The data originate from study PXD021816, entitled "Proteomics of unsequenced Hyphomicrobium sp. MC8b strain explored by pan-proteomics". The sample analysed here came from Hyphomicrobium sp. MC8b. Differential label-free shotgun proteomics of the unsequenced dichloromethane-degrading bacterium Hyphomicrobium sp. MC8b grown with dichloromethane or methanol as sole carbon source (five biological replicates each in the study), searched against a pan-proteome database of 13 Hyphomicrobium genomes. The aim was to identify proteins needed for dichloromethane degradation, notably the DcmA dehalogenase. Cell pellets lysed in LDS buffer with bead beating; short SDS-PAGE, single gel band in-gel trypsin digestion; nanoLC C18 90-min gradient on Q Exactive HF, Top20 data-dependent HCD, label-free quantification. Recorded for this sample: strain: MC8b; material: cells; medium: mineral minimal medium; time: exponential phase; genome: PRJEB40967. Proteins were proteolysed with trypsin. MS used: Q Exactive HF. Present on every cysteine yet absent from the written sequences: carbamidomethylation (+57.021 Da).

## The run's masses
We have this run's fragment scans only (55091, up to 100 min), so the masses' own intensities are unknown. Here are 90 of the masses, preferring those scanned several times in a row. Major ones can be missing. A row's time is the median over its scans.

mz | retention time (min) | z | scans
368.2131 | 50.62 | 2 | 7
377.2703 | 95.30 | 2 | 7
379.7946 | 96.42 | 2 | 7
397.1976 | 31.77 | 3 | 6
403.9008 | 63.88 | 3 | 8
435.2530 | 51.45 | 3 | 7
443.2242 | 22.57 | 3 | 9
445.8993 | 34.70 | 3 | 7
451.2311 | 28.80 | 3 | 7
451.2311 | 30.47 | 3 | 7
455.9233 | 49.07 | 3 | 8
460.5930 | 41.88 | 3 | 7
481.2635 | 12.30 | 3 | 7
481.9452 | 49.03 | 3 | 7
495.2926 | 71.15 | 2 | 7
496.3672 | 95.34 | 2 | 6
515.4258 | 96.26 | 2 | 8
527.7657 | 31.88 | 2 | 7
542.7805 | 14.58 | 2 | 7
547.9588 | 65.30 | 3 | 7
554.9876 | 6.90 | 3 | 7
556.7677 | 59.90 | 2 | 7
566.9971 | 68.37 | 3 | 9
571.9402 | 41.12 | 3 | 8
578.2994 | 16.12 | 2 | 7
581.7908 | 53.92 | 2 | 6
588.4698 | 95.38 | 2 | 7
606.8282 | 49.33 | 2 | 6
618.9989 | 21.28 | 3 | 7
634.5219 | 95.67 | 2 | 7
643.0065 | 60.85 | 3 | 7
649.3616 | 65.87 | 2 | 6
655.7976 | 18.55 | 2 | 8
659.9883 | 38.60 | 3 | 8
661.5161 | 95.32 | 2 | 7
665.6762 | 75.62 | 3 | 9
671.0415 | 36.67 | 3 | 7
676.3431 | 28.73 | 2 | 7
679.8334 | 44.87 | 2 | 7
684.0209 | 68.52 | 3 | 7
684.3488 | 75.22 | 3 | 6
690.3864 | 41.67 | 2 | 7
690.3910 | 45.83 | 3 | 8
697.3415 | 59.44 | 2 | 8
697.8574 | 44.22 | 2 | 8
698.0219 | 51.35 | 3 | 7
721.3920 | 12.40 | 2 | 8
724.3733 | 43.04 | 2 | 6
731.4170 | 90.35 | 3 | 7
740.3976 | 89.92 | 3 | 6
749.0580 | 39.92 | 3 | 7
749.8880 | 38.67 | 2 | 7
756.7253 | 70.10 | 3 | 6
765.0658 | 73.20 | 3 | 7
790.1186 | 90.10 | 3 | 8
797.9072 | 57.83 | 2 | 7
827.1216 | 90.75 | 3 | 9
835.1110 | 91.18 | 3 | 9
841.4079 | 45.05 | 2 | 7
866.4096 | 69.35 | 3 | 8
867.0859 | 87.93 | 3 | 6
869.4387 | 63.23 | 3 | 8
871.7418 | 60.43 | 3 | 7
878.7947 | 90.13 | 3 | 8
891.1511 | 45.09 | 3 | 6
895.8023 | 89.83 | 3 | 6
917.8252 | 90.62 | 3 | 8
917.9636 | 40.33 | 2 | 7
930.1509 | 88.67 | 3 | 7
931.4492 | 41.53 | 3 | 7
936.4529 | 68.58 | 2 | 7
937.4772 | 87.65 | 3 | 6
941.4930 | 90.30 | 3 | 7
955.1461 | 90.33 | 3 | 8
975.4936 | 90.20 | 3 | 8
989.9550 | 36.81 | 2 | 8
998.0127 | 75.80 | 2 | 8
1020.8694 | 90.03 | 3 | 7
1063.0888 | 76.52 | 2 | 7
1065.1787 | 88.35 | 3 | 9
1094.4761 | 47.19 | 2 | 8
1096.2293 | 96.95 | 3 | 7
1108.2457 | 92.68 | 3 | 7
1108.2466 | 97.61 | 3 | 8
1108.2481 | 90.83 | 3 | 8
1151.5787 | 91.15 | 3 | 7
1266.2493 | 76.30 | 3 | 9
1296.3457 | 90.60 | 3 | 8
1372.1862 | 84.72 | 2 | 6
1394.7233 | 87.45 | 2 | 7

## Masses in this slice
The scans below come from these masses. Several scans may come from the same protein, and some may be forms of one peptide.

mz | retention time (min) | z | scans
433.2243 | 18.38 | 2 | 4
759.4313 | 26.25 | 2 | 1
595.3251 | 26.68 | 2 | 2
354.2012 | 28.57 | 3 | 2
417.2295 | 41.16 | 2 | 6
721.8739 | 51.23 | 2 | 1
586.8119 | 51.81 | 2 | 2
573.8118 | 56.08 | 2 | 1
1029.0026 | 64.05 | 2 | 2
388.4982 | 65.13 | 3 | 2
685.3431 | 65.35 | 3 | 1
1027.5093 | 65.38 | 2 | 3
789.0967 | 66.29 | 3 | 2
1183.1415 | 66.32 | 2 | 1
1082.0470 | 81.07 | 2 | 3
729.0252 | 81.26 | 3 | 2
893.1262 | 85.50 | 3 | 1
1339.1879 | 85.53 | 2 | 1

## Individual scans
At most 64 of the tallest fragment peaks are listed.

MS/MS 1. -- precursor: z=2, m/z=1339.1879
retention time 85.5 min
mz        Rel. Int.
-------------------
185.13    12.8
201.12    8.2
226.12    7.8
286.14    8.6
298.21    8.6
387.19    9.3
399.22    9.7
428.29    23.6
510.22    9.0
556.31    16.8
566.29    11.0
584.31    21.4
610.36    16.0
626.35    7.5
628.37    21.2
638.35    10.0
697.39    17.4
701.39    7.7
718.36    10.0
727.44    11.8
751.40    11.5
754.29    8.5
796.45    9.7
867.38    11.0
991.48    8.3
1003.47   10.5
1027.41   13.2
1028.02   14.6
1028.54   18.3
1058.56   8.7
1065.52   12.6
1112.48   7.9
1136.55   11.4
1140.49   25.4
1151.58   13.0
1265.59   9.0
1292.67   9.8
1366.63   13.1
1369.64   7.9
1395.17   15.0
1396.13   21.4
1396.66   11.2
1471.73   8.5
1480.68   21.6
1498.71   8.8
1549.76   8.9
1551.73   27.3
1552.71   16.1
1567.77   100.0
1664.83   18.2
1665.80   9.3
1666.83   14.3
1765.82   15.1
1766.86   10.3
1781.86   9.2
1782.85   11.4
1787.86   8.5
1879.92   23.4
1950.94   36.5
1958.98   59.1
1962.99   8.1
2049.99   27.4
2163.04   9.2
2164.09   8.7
Fragment annotation: 201.12 (b2), 387.19 (b4), 610.36 (b6-H2O), 628.37 (b6), 718.36 (y7), 727.44 (b7), 1065.52 (y10), 1136.55 (y11), 1265.59 (y12), 1366.63 (y13), 1480.68 (y14), 1551.73 (y15), 1664.83 (y16), 1765.82 (y17), 1879.92 (y18), 1950.94 (y19), 2049.99 (y20)
Sequence: SIGEKIVANTLANTEAAFEAAQAMAR
Certainty: 99%

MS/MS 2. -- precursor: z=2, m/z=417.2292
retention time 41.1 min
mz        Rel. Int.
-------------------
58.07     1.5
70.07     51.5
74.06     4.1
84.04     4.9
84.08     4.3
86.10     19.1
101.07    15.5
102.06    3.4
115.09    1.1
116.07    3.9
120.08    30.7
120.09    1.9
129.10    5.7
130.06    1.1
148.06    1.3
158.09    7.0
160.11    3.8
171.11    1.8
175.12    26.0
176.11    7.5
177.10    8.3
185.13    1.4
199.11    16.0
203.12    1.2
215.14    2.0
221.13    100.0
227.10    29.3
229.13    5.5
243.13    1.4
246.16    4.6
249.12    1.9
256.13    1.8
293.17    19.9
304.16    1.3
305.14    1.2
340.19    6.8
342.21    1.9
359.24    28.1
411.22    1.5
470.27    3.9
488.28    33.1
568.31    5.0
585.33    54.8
Fragment annotation: 70.07 (P immonium), 74.06 (a1), 84.04 (E-H2O immonium), 86.10 (L/I immonium), 102.06 (E immonium), 120.08 (F immonium), 158.09 (y1-NH3), 175.12 (y1), 185.13 (int. IA), 199.11 (int. PE-CO), 215.14 (int. EI-CO), 221.13 (a2), 227.10 (int. PE), 229.13 (y2-NH3), 243.13 (int. EI), 246.16 (y2), 249.12 (b2), 293.17 (y5^2), 340.19 (int. PEI), 342.21 (y3-NH3), 359.24 (y3), 411.22 (int. PEIA), 470.27 (y4-H2O), 488.28 (y4), 568.31 (y5-NH3), 585.33 (y5)
Sequence: TFPEIAR
Certainty: 99%

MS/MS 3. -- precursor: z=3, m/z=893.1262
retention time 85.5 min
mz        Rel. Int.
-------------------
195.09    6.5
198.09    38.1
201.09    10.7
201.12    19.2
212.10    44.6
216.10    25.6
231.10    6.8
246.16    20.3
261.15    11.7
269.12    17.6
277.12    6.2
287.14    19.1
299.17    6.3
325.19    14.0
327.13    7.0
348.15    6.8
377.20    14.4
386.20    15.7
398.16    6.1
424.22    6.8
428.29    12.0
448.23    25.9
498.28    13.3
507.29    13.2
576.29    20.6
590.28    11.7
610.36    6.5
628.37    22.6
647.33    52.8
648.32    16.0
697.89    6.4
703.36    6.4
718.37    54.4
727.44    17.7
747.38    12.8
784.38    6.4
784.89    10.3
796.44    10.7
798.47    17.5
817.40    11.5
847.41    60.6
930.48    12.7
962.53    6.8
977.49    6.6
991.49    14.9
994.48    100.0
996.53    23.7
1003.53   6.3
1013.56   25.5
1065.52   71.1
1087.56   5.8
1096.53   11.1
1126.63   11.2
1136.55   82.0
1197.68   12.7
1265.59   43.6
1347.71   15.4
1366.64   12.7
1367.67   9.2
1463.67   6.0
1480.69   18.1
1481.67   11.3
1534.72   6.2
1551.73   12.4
Same neutral mass as scan 1, at another charge and at about the same time. Shared peaks include that scan's b7, y7, y10, y11, y12, y13, y14 and y15.
Fragment annotation: 198.09 (int. NT-H2O), 201.09 (int. EA), 201.12 (b2), 216.10 (int. NT), 231.10 (int. TE), 246.16 (y2), 269.12 (int. ANT-H2O), 277.12 (int. FE), 287.14 (int. ANT), 299.17 (int. LAN), 348.15 (int. AFE), 377.20 (y3), 448.23 (y4), 498.28 (b10-H2O^2), 507.29 (b10^2), 576.29 (y5), 610.36 (b6-H2O), 628.37 (b6), 647.33 (y6), 697.89 (b14-H2O^2), 718.37 (y7), 727.44 (b7), 798.47 (b8), 847.41 (y8), 994.48 (y9), 996.53 (b10-NH3), 1013.56 (b10), 1065.52 (y10), 1126.63 (b11), 1136.55 (y11), 1197.68 (b12), 1265.59 (y12), 1366.64 (y13), 1463.67 (y14-NH3), 1480.69 (y14), 1534.72 (y15-NH3), 1551.73 (y15)
Sequence: SIGEKIVANTLANTEAAFEAAQAMAR
Certainty: 99%

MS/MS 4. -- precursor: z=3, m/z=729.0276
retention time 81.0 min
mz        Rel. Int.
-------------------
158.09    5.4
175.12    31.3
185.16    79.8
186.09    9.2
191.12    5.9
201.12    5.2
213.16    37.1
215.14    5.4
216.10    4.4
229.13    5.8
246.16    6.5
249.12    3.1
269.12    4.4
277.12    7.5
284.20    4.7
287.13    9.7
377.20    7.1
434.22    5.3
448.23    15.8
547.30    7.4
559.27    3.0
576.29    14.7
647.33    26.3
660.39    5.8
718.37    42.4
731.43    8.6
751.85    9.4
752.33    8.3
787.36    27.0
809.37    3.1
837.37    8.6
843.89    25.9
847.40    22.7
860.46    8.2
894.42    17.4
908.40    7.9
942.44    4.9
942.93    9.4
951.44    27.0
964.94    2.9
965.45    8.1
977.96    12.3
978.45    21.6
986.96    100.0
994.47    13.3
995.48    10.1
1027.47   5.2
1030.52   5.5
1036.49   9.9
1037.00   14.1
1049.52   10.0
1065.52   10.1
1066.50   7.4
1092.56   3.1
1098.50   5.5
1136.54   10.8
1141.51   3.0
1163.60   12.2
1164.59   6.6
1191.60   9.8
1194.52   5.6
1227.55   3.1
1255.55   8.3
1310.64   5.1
Against scan 3, this peptide measures about 492.30 Da lighter. Recurring here: that scan's y4, y5, y6, y7, y8, y9, y10 and y11.
Fragment annotation: 158.09 (y1-NH3), 175.12 (y1), 185.16 (a2), 186.09 (int. AN), 213.16 (b2), 215.14 (int. TL), 216.10 (int. NT), 229.13 (y2-NH3), 246.16 (y2), 249.12 (int. FE-CO), 269.12 (int. ANT-H2O), 277.12 (int. FE), 284.20 (b3), 287.13 (int. ANT), 377.20 (y3), 448.23 (y4), 559.27 (y5-NH3), 576.29 (y5), 647.33 (y6), 718.37 (y7), 787.36 (y15^2), 843.89 (y16^2), 847.40 (y8), 894.42 (y17^2), 942.44 (y18-H2O^2), 942.93 (y18-NH3^2), 951.44 (y18^2), 977.96 (y19-H2O^2), 978.45 (y19-NH3^2), 986.96 (y19^2), 994.47 (y9), 1027.47 (y20-H2O^2), 1036.49 (y20^2), 1049.52 (b10), 1065.52 (y10), 1136.54 (y11), 1163.60 (a12), 1191.60 (b12)
Sequence: IVANTLANTEAAFEAAQAMAR and a sodium ion in place of a proton (+21.982 Da), position not fixed by the fragments
Certainty: 90%

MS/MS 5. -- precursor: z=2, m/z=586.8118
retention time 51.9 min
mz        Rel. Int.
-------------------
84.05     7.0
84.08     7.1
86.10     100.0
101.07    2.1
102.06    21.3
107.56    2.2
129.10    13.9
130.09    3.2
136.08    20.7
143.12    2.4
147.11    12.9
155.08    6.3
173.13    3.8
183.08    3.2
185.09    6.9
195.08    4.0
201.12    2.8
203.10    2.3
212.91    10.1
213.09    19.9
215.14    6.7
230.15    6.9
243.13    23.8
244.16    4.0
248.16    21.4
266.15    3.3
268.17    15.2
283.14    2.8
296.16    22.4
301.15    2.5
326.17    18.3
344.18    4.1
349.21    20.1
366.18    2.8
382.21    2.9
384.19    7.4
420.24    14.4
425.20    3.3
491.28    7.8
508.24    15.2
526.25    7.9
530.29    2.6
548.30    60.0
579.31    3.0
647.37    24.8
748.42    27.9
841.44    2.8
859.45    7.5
Fragment annotation: 84.05 (a1), 84.08 (K-NH3 immonium), 86.10 (L/I immonium), 101.07 (Q immonium), 102.06 (E immonium), 129.10 (y1-H2O), 130.09 (y1-NH3), 147.11 (y1), 155.08 (a2), 173.13 (int. TV-CO), 183.08 (b2), 185.09 (int. TT-H2O), 201.12 (int. TV), 203.10 (int. TT), 215.14 (int. LE-CO), 230.15 (y2-H2O), 243.13 (int. LE), 248.16 (y2), 268.17 (a3), 296.16 (b3), 301.15 (int. GAAT), 326.17 (int. LET-H2O), 344.18 (int. LET), 349.21 (y3), 420.24 (y4), 425.20 (b4), 491.28 (y5), 508.24 (b5-H2O), 526.25 (b5), 530.29 (y6-H2O), 548.30 (y6), 647.37 (y7), 748.42 (y8), 859.45 (y9-H2O)
Sequence: [Gln->pyro-Glu]-QALETVGAATTK
Certainty: 99%

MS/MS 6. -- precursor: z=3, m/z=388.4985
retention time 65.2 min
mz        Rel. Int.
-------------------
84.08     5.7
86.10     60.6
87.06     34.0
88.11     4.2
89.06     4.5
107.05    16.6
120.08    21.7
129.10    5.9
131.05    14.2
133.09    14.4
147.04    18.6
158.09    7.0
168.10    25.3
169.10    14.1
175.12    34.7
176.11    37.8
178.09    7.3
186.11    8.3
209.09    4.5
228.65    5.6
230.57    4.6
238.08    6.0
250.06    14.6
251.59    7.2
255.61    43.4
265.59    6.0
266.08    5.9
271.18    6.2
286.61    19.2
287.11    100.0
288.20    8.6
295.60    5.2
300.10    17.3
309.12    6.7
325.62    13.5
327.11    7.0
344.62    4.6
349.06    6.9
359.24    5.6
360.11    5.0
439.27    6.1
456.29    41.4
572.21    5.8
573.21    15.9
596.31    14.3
Fragment annotation: no ion series assigned
Sequence: unknown

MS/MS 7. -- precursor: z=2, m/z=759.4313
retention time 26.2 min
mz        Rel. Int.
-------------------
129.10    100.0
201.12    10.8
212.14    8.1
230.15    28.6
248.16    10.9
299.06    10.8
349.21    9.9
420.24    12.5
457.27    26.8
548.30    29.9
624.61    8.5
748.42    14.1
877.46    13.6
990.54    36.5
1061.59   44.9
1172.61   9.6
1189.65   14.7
Compared with scan 5, the neutral mass is about 345.24 Da heavier. Shared peaks include scan 5's y2, y3, y4, y6 and y8.
Fragment annotation: 129.10 (y1-H2O), 201.12 (b2), 230.15 (y2-H2O), 248.16 (y2), 349.21 (y3), 420.24 (y4), 457.27 (b4), 548.30 (y6), 748.42 (y8), 877.46 (y9), 990.54 (y10), 1061.59 (y11), 1172.61 (y12-NH3), 1189.65 (y12)
Sequence: VTKQALETVGAATTK
Certainty: 99%

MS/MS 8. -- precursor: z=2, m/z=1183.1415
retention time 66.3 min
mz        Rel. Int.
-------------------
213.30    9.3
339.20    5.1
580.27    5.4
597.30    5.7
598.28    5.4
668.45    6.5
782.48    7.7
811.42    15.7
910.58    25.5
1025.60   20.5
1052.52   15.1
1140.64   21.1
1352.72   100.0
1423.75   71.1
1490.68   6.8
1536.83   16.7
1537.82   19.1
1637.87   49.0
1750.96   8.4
Fragment annotation: 597.30 (b7-H2O), 598.28 (b7-NH3), 668.45 (y6), 782.48 (y7), 811.42 (b9-H2O), 910.58 (y8), 1025.60 (y9), 1140.64 (y10), 1352.72 (y12), 1423.75 (y13), 1536.83 (y14), 1537.82 (y14 M+1), 1637.87 (y15), 1750.96 (y16)
Sequence: AITNGSAITIAPDDDKNPVIALR
Certainty: 90%

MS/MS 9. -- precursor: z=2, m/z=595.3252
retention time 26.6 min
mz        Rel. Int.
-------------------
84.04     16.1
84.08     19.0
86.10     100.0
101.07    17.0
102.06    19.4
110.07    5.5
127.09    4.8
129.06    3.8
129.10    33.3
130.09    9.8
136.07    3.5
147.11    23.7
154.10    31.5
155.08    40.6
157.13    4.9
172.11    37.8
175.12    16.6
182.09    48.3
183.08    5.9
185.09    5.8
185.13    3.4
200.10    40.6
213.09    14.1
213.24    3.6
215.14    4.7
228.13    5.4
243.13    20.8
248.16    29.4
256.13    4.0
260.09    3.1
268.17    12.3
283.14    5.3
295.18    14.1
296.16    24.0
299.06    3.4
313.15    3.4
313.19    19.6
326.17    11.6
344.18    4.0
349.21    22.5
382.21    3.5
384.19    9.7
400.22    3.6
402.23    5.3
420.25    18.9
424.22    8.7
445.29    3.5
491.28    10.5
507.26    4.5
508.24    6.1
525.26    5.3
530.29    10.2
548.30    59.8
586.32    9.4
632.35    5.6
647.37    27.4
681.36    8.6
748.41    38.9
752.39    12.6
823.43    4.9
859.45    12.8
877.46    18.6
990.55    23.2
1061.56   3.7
Against scan 5, the neutral mass is about 17.03 Da heavier. Shared peaks include that scan's y1, y2, y3, y4, y5, y6, y7 and y8. Moved by the same mass: scan 5's b2 to 200.10, b3 to 313.19.
Fragment annotation: 84.04 (E-H2O immonium), 84.08 (K-NH3 immonium), 86.10 (L/I immonium), 101.07 (a1), 102.06 (E immonium), 129.06 (int. GA), 129.10 (y1-H2O), 130.09 (y1-NH3), 147.11 (y1), 157.13 (int. AL-CO), 172.11 (a2), 182.09 (b2-H2O), 183.08 (b2-NH3), 185.13 (int. AL), 200.10 (b2), 215.14 (int. LE-CO), 228.13 (int. VGA), 243.13 (int. LE), 248.16 (y2), 295.18 (b3-H2O), 296.16 (b3-NH3), 313.19 (b3), 326.17 (int. LET-H2O), 344.18 (int. LET), 349.21 (y3), 402.23 (y4-H2O), 420.25 (y4), 424.22 (b4-H2O), 491.28 (y5), 525.26 (b5-H2O), 530.29 (y6-H2O), 548.30 (y6), 586.32 (p-H2O^2), 647.37 (y7), 681.36 (b7-H2O), 748.41 (y8), 752.39 (b8-H2O), 823.43 (b9-H2O), 859.45 (y9-H2O), 877.46 (y9), 990.55 (y10)
Sequence: QALETVGAATTK
Certainty: 99%

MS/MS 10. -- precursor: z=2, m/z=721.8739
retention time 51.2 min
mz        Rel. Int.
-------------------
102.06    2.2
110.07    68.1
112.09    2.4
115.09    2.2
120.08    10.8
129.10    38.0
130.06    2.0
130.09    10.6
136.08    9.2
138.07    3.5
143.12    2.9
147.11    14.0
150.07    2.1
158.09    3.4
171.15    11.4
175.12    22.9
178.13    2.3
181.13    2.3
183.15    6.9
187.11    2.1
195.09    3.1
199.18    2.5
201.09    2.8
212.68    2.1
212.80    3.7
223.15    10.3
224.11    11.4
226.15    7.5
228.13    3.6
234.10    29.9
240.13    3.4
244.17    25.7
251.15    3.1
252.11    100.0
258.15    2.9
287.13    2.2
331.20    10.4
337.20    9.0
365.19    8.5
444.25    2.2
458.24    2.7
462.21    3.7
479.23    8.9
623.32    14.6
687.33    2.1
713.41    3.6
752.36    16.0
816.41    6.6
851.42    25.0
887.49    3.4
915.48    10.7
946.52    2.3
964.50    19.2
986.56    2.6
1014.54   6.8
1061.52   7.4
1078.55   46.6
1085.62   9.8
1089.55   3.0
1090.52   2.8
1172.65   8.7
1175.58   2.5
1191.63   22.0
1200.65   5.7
Fragment annotation: 102.06 (E immonium), 110.07 (H immonium), 112.09 (R-NH3 immonium), 120.08 (F immonium), 158.09 (y1-NH3), 175.12 (y1), 195.09 (int. GH), 201.09 (int. AE), 223.15 (int. HI-CO), 224.11 (a3), 228.13 (int. IN), 234.10 (b3-H2O), 251.15 (int. HI), 252.11 (b3), 287.13 (y2-NH3), 337.20 (b7-H2O^2), 365.19 (b4), 462.21 (b5-NH3), 479.23 (b5), 623.32 (y5), 752.36 (y6), 851.42 (y7), 964.50 (y8), 1061.52 (y9-NH3), 1078.55 (y9), 1191.63 (y10)
Sequence: GGHINLVETFAER
Certainty: 99%

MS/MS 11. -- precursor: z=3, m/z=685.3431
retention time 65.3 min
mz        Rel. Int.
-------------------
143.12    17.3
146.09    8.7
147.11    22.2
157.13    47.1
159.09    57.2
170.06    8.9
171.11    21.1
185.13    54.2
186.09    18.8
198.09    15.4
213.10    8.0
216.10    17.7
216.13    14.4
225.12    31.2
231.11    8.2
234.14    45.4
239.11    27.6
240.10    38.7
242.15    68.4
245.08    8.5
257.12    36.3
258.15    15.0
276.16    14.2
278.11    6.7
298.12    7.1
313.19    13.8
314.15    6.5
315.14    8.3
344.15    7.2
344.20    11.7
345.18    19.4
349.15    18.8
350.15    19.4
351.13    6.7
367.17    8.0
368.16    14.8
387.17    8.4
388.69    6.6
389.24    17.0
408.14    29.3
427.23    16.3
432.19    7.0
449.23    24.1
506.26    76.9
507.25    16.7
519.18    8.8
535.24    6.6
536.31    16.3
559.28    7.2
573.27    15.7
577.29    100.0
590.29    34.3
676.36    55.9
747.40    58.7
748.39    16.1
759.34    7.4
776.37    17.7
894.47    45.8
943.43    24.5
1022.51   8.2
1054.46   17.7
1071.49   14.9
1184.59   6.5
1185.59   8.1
Fragment annotation: 143.12 (int. AV-CO), 147.11 (y1), 159.09 (W immonium), 171.11 (int. AV), 186.09 (int. AN), 198.09 (int. SQ-H2O), 216.10 (int. SQ), 216.13 (y2-H2O), 225.12 (y4^2), 234.14 (y2), 242.15 (b2), 257.12 (int. QQ), 278.11 (int. NY), 313.19 (b3), 314.15 (int. QAN), 315.14 (int. WQ), 344.20 (y3-H2O), 345.18 (y3-NH3), 349.15 (int. ANY), 350.15 (int. YW), 427.23 (b4), 449.23 (y4), 506.26 (y5), 559.28 (y6-H2O), 573.27 (b5-NH3), 577.29 (y6), 590.29 (b5), 676.36 (y7), 747.40 (y8), 759.34 (b6-NH3), 776.37 (b6), 894.47 (y9)
Sequence: LQANYWQQQFAVAGSQSK
Certainty: 99%
Further peaks fit a co-eluting peptide: IALQDEYFIEK (2+), giving 185.13 (b2), 276.16 (y2), 389.24 (y3), 536.31 (y4), 943.43 (y7), 1071.49 (y8), 1184.59 (y9)

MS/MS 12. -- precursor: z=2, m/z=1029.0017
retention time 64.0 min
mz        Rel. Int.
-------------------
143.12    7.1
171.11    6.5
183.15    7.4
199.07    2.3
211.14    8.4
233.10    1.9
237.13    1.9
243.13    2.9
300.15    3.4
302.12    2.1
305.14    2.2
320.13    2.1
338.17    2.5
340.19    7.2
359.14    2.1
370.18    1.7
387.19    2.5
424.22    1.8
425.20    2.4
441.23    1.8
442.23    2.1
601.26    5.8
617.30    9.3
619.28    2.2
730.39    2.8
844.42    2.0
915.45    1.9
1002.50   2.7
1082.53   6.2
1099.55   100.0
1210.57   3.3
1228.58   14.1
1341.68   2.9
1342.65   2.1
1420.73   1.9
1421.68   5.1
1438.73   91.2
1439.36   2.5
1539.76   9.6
Fragment annotation: 143.12 (a2), 171.11 (b2), 183.15 (int. PL-CO), 211.14 (int. PL), 233.10 (int. MT), 243.13 (int. LE), 300.15 (b3), 302.12 (int. SMT-H2O), 320.13 (int. SMT), 340.19 (int. PLE), 387.19 (b4), 441.23 (int. TPLE), 601.26 (b6-H2O), 617.30 (y7), 619.28 (b6), 730.39 (y8), 844.42 (y9), 915.45 (y10), 1002.50 (y11), 1082.53 (y12-NH3), 1099.55 (y12), 1210.57 (y13-H2O), 1228.58 (y13), 1341.68 (y14), 1420.73 (y15-H2O), 1421.68 (y15-NH3), 1438.73 (y15), 1539.76 (y16)
Sequence: GLESMTPLEPSANIGSGAGP[Oxidation]R
Certainty: 65%

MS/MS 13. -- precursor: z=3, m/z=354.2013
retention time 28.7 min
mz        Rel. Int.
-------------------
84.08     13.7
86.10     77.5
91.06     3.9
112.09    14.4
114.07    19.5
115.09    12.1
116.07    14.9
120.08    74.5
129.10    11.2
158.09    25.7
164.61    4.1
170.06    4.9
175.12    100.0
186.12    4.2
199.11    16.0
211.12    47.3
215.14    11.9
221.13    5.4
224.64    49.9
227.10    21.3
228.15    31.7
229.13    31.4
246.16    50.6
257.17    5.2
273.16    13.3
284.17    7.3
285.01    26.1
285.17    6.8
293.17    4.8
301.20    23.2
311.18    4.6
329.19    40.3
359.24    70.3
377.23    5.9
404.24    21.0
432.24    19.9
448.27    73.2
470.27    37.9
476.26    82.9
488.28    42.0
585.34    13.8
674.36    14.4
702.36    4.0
Compared with scan 2, this peptide measures about 227.14 Da heavier. Recurring here: that scan's y1, y2, y3, y4, y5 and y5^2. Shifted by that mass: that scan's b2 to 476.26 (b4 here).
Fragment annotation: 86.10 (L/I immonium), 112.09 (R-NH3 immonium), 120.08 (F immonium), 158.09 (y1-NH3), 175.12 (y1), 199.11 (int. PE-CO), 211.12 (b2-NH3), 227.10 (int. PE), 228.15 (b2), 229.13 (y2-NH3), 246.16 (y2), 284.17 (y5-H2O^2), 293.17 (y5^2), 301.20 (a3), 311.18 (b3-H2O), 329.19 (b3), 359.24 (y3), 448.27 (a4), 470.27 (y4-H2O), 476.26 (b4), 488.28 (y4), 585.34 (y5), 674.36 (a6), 702.36 (b6)
Sequence: ARTFPEIAR
Certainty: 99%

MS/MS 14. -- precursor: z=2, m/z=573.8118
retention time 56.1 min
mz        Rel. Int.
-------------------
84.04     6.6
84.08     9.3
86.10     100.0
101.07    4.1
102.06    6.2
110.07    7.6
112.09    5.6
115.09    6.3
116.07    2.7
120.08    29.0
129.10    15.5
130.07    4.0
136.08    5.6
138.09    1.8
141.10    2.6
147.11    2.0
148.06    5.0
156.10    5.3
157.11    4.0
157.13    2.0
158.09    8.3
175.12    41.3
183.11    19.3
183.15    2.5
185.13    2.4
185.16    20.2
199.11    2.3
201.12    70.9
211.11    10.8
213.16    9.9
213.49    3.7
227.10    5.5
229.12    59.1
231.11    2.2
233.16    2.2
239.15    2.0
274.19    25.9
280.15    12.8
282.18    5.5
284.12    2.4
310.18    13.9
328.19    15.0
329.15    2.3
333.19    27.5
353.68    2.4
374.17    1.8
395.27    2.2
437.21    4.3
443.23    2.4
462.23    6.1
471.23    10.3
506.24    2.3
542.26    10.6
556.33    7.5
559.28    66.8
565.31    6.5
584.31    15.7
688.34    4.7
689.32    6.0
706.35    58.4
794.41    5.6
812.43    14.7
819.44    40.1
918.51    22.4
Fragment annotation: 84.04 (E-H2O immonium), 86.10 (L/I immonium), 102.06 (a1), 112.09 (R-NH3 immonium), 120.08 (F immonium), 157.11 (y1-H2O), 158.09 (y1-NH3), 175.12 (y1), 185.16 (int. VI-CO), 199.11 (int. PE-CO), 201.12 (a2), 211.11 (b2-H2O), 213.16 (int. VI), 227.10 (int. PE), 229.12 (b2), 280.15 (y5^2), 284.12 (int. PEG), 310.18 (b3-H2O), 328.19 (b3), 333.19 (y3), 353.68 (y6^2), 374.17 (int. FPE), 462.23 (y4), 542.26 (y5-NH3), 559.28 (y5), 688.34 (y6-H2O), 689.32 (y6-NH3), 706.35 (y6), 819.44 (y7), 918.51 (y8)
Sequence: EVVIFPEGTR
Certainty: 99%

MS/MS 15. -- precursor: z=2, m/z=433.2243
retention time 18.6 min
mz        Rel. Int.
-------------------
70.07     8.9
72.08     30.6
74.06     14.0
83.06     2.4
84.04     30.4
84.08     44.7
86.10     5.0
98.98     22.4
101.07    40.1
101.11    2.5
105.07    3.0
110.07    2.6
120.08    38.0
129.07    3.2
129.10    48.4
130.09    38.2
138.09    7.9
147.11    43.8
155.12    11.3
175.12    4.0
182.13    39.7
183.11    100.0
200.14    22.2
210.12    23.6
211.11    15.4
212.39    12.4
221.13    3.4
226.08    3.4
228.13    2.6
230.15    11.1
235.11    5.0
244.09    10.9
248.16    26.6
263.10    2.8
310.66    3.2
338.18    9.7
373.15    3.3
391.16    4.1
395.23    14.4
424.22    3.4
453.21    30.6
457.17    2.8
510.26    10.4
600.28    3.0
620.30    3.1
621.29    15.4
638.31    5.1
Fragment annotation: 72.08 (V immonium), 74.06 (T immonium), 84.04 (Q-NH3 immonium), 84.08 (K-NH3 immonium), 101.07 (a1), 101.11 (K immonium), 120.08 (F immonium), 129.10 (y1-H2O), 130.09 (y1-NH3), 147.11 (y1), 200.14 (a2), 210.12 (b2-H2O), 211.11 (b2-NH3), 228.13 (b2), 230.15 (y2-H2O), 235.11 (int. DF-CO), 244.09 (int. QD), 248.16 (y2), 263.10 (int. DF), 310.66 (y5-H2O^2), 338.18 (b3-H2O), 391.16 (int. QDF), 395.23 (y3), 424.22 (p-H2O^2), 453.21 (b4-H2O), 510.26 (y4), 600.28 (b5-H2O), 620.30 (y5-H2O), 621.29 (y5-NH3), 638.31 (y5)
Sequence: QVQDFTK
Certainty: 99%

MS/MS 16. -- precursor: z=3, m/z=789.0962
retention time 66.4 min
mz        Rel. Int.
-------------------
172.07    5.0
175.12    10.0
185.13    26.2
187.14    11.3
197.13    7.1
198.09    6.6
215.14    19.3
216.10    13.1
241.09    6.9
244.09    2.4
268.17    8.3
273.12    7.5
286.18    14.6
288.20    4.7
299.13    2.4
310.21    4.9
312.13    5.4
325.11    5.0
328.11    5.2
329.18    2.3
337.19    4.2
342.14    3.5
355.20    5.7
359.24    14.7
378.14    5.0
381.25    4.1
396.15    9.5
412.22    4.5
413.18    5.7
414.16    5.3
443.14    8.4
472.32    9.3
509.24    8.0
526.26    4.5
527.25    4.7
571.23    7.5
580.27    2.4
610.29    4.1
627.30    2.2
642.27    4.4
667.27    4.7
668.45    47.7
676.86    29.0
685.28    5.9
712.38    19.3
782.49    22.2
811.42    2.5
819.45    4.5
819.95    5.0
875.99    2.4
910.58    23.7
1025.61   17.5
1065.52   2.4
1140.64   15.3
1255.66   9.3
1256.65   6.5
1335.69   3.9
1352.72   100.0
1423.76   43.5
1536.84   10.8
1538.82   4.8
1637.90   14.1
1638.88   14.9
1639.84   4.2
The same neutral mass as scan 8, in a different charge state and at about the same time. Recurring here: scan 8's y7, y8, y9, y10, y12, y13, y14 and y15.
Fragment annotation: 172.07 (int. NG), 175.12 (y1), 185.13 (b2), 187.14 (int. IT-CO), 197.13 (int. PV), 198.09 (int. TN-H2O), 215.14 (int. IT), 216.10 (int. TN), 268.17 (b3-H2O), 273.12 (int. TNG), 286.18 (b3), 288.20 (y2), 310.21 (int. PVI), 328.11 (int. PDD), 329.18 (int. ITN), 359.24 (y3), 381.25 (int. PVIA), 443.14 (int. PDDD), 472.32 (y4), 526.26 (b6-H2O), 527.25 (b6-NH3), 571.23 (int. PDDDK), 668.45 (y6), 676.86 (y12^2), 685.28 (int. PDDDKN), 712.38 (y13^2), 782.49 (y7), 811.42 (b9-H2O), 819.45 (y15^2), 819.95 (y15^2 M+1), 875.99 (y16^2), 910.58 (y8), 1025.61 (y9), 1140.64 (y10), 1255.66 (y11), 1335.69 (y12-NH3), 1352.72 (y12), 1423.76 (y13), 1536.84 (y14), 1637.90 (y15)
Sequence: AITNGSAITIAPDDDKNPVIALR
Certainty: 99%

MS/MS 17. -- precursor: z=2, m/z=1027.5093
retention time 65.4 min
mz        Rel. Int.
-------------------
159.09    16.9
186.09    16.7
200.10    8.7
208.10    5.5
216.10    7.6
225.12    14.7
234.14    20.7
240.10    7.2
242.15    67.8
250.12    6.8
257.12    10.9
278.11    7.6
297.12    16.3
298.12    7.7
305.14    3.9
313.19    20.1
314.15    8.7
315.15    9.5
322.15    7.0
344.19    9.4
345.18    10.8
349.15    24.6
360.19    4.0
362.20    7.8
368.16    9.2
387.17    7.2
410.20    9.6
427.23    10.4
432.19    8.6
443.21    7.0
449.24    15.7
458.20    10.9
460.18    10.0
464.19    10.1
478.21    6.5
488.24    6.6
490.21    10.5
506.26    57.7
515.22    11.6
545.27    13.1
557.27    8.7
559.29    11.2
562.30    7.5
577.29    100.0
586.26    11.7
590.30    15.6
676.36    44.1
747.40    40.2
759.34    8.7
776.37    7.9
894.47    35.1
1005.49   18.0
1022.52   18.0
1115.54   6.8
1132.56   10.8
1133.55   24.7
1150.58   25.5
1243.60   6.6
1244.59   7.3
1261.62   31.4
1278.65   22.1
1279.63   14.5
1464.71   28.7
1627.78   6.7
The same neutral mass as scan 11, at another charge and at about the same time. Shared peaks include that scan's b6, y2, y4, y5, y6, y7, y8 and y9.
Fragment annotation: 159.09 (W immonium), 186.09 (int. AN), 200.10 (int. QA), 216.10 (int. SQ), 225.12 (b2-NH3), 234.14 (y2), 242.15 (b2), 250.12 (int. NY-CO), 257.12 (int. QQ), 278.11 (int. NY), 313.19 (b3), 314.15 (int. QAN), 315.15 (int. WQ), 344.19 (y3-H2O), 345.18 (y3-NH3), 349.15 (int. ANY), 362.20 (y3), 410.20 (b4-NH3), 427.23 (b4), 443.21 (int. WQQ), 449.24 (y4), 464.19 (int. NYW), 478.21 (int. YWQ), 488.24 (y5-H2O), 506.26 (y5), 559.29 (y6-H2O), 562.30 (a5), 577.29 (y6), 590.30 (b5), 676.36 (y7), 747.40 (y8), 759.34 (b6-NH3), 776.37 (b6), 894.47 (y9), 1005.49 (y10-NH3), 1022.52 (y10), 1132.56 (y11-H2O), 1133.55 (y11-NH3), 1150.58 (y11), 1261.62 (y12-NH3), 1278.65 (y12), 1464.71 (y13), 1627.78 (y14)
Sequence: LQANYWQQQFAVAGSQSK
Certainty: 99%

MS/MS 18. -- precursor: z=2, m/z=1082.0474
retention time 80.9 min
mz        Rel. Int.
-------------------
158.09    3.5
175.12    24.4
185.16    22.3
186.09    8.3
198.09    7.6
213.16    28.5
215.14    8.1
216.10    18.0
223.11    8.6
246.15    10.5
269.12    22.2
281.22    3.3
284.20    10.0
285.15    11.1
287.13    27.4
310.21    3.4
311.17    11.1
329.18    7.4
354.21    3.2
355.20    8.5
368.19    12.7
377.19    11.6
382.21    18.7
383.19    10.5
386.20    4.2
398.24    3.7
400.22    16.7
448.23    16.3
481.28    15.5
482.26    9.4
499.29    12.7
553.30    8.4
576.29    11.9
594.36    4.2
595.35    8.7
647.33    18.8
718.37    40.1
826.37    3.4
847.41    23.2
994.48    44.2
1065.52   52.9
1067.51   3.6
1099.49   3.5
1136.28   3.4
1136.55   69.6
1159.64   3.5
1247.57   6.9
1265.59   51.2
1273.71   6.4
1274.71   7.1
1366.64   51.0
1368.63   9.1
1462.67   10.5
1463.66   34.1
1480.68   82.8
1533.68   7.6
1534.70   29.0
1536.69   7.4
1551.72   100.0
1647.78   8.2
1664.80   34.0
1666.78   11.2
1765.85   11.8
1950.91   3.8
Against scan 4, the neutral mass is about 21.98 Da lighter. Recurring here: scan 4's y4, y5, y6, y7, y8, y9, y10 and y11.
Fragment annotation: 158.09 (y1-NH3), 175.12 (y1), 185.16 (a2), 186.09 (int. AN), 198.09 (int. NT-H2O), 213.16 (b2), 215.14 (int. TL), 216.10 (int. NT), 246.15 (y2), 269.12 (int. ANT-H2O), 284.20 (b3), 285.15 (int. VAN), 287.13 (int. ANT), 311.17 (int. NTL-H2O), 329.18 (int. NTL), 377.19 (y3), 386.20 (int. VANT), 398.24 (b4), 400.22 (int. ANTL), 448.23 (y4), 481.28 (b5-H2O), 482.26 (b5-NH3), 499.29 (b5), 576.29 (y5), 594.36 (b6-H2O), 595.35 (b6-NH3), 647.33 (y6), 718.37 (y7), 847.41 (y8), 994.48 (y9), 1065.52 (y10), 1136.55 (y11), 1247.57 (y12-H2O), 1265.59 (y12), 1366.64 (y13), 1462.67 (y14-H2O), 1463.66 (y14-NH3), 1480.68 (y14), 1534.70 (y15-NH3), 1551.72 (y15), 1647.78 (y16-NH3), 1664.80 (y16), 1765.85 (y17), 1950.91 (y19)
Sequence: IVANTLANTEAAFEAAQAMAR
Certainty: 99%

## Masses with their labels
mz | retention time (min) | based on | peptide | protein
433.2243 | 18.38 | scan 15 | QVQDFTK | Phasin domain-containing protein (A0A1I7NSX7)
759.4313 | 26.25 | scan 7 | VTKQALETVGAATTK | a variant or close relative of Phasin domain-containing protein (A0A1I7NSX7)
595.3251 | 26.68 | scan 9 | QALETVGAATTK | a variant or close relative of Phasin domain-containing protein (A0A1I7NSX7)
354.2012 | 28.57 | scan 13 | ARTFPEIAR | Phasin domain-containing protein (A0A1I7NSX7)
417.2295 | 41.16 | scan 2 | TFPEIAR | Phasin domain-containing protein (A0A1I7NSX7)
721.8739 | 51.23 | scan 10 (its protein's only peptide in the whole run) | GGHINLVETFAER | dihydroneopterin aldolase (A0A1I7NW94) (rests on one peptide)
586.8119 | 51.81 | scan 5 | [Gln->pyro-Glu]-QALETVGAATTK | a variant or close relative of Phasin domain-containing protein (A0A1I7NSX7)
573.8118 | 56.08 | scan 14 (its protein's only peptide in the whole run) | EVVIFPEGTR | 1-acyl-sn-glycerol-3-phosphate acyltransferase (A0A1I7NPZ8) (rests on one peptide)
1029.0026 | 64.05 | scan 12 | GLESMTPLEPSANIGSGAGP[Oxidation]R (uncertain) | rpoZ, if the peptide is right
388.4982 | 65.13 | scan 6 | unknown | -
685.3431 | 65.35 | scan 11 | LQANYWQQQFAVAGSQSK | Phasin domain-containing protein (A0A1I7NSX7)
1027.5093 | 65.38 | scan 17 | LQANYWQQQFAVAGSQSK | Phasin domain-containing protein (A0A1I7NSX7)
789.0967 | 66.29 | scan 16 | AITNGSAITIAPDDDKNPVIALR | rpoZ
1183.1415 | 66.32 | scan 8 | AITNGSAITIAPDDDKNPVIALR | rpoZ
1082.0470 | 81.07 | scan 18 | IVANTLANTEAAFEAAQAMAR | Phasin domain-containing protein (A0A1I7NSX7)
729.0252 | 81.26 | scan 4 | IVANTLANTEAAFEAAQAMAR and a sodium ion in place of a proton (+21.982 Da), position not fixed by the fragments | Phasin domain-containing protein (A0A1I7NSX7)
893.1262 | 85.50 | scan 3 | SIGEKIVANTLANTEAAFEAAQAMAR | Phasin domain-containing protein (A0A1I7NSX7)
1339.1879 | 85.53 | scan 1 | SIGEKIVANTLANTEAAFEAAQAMAR | Phasin domain-containing protein (A0A1I7NSX7)

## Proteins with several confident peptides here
- Scans 1, 2, 3, 4, 5, 7, 9, 11, 13, 15, 17 and 18: 8 peptides of Phasin domain-containing protein (SAMN04488557_3323, A0A1I7NSX7, Hyphomicrobium facile) or of its close relatives.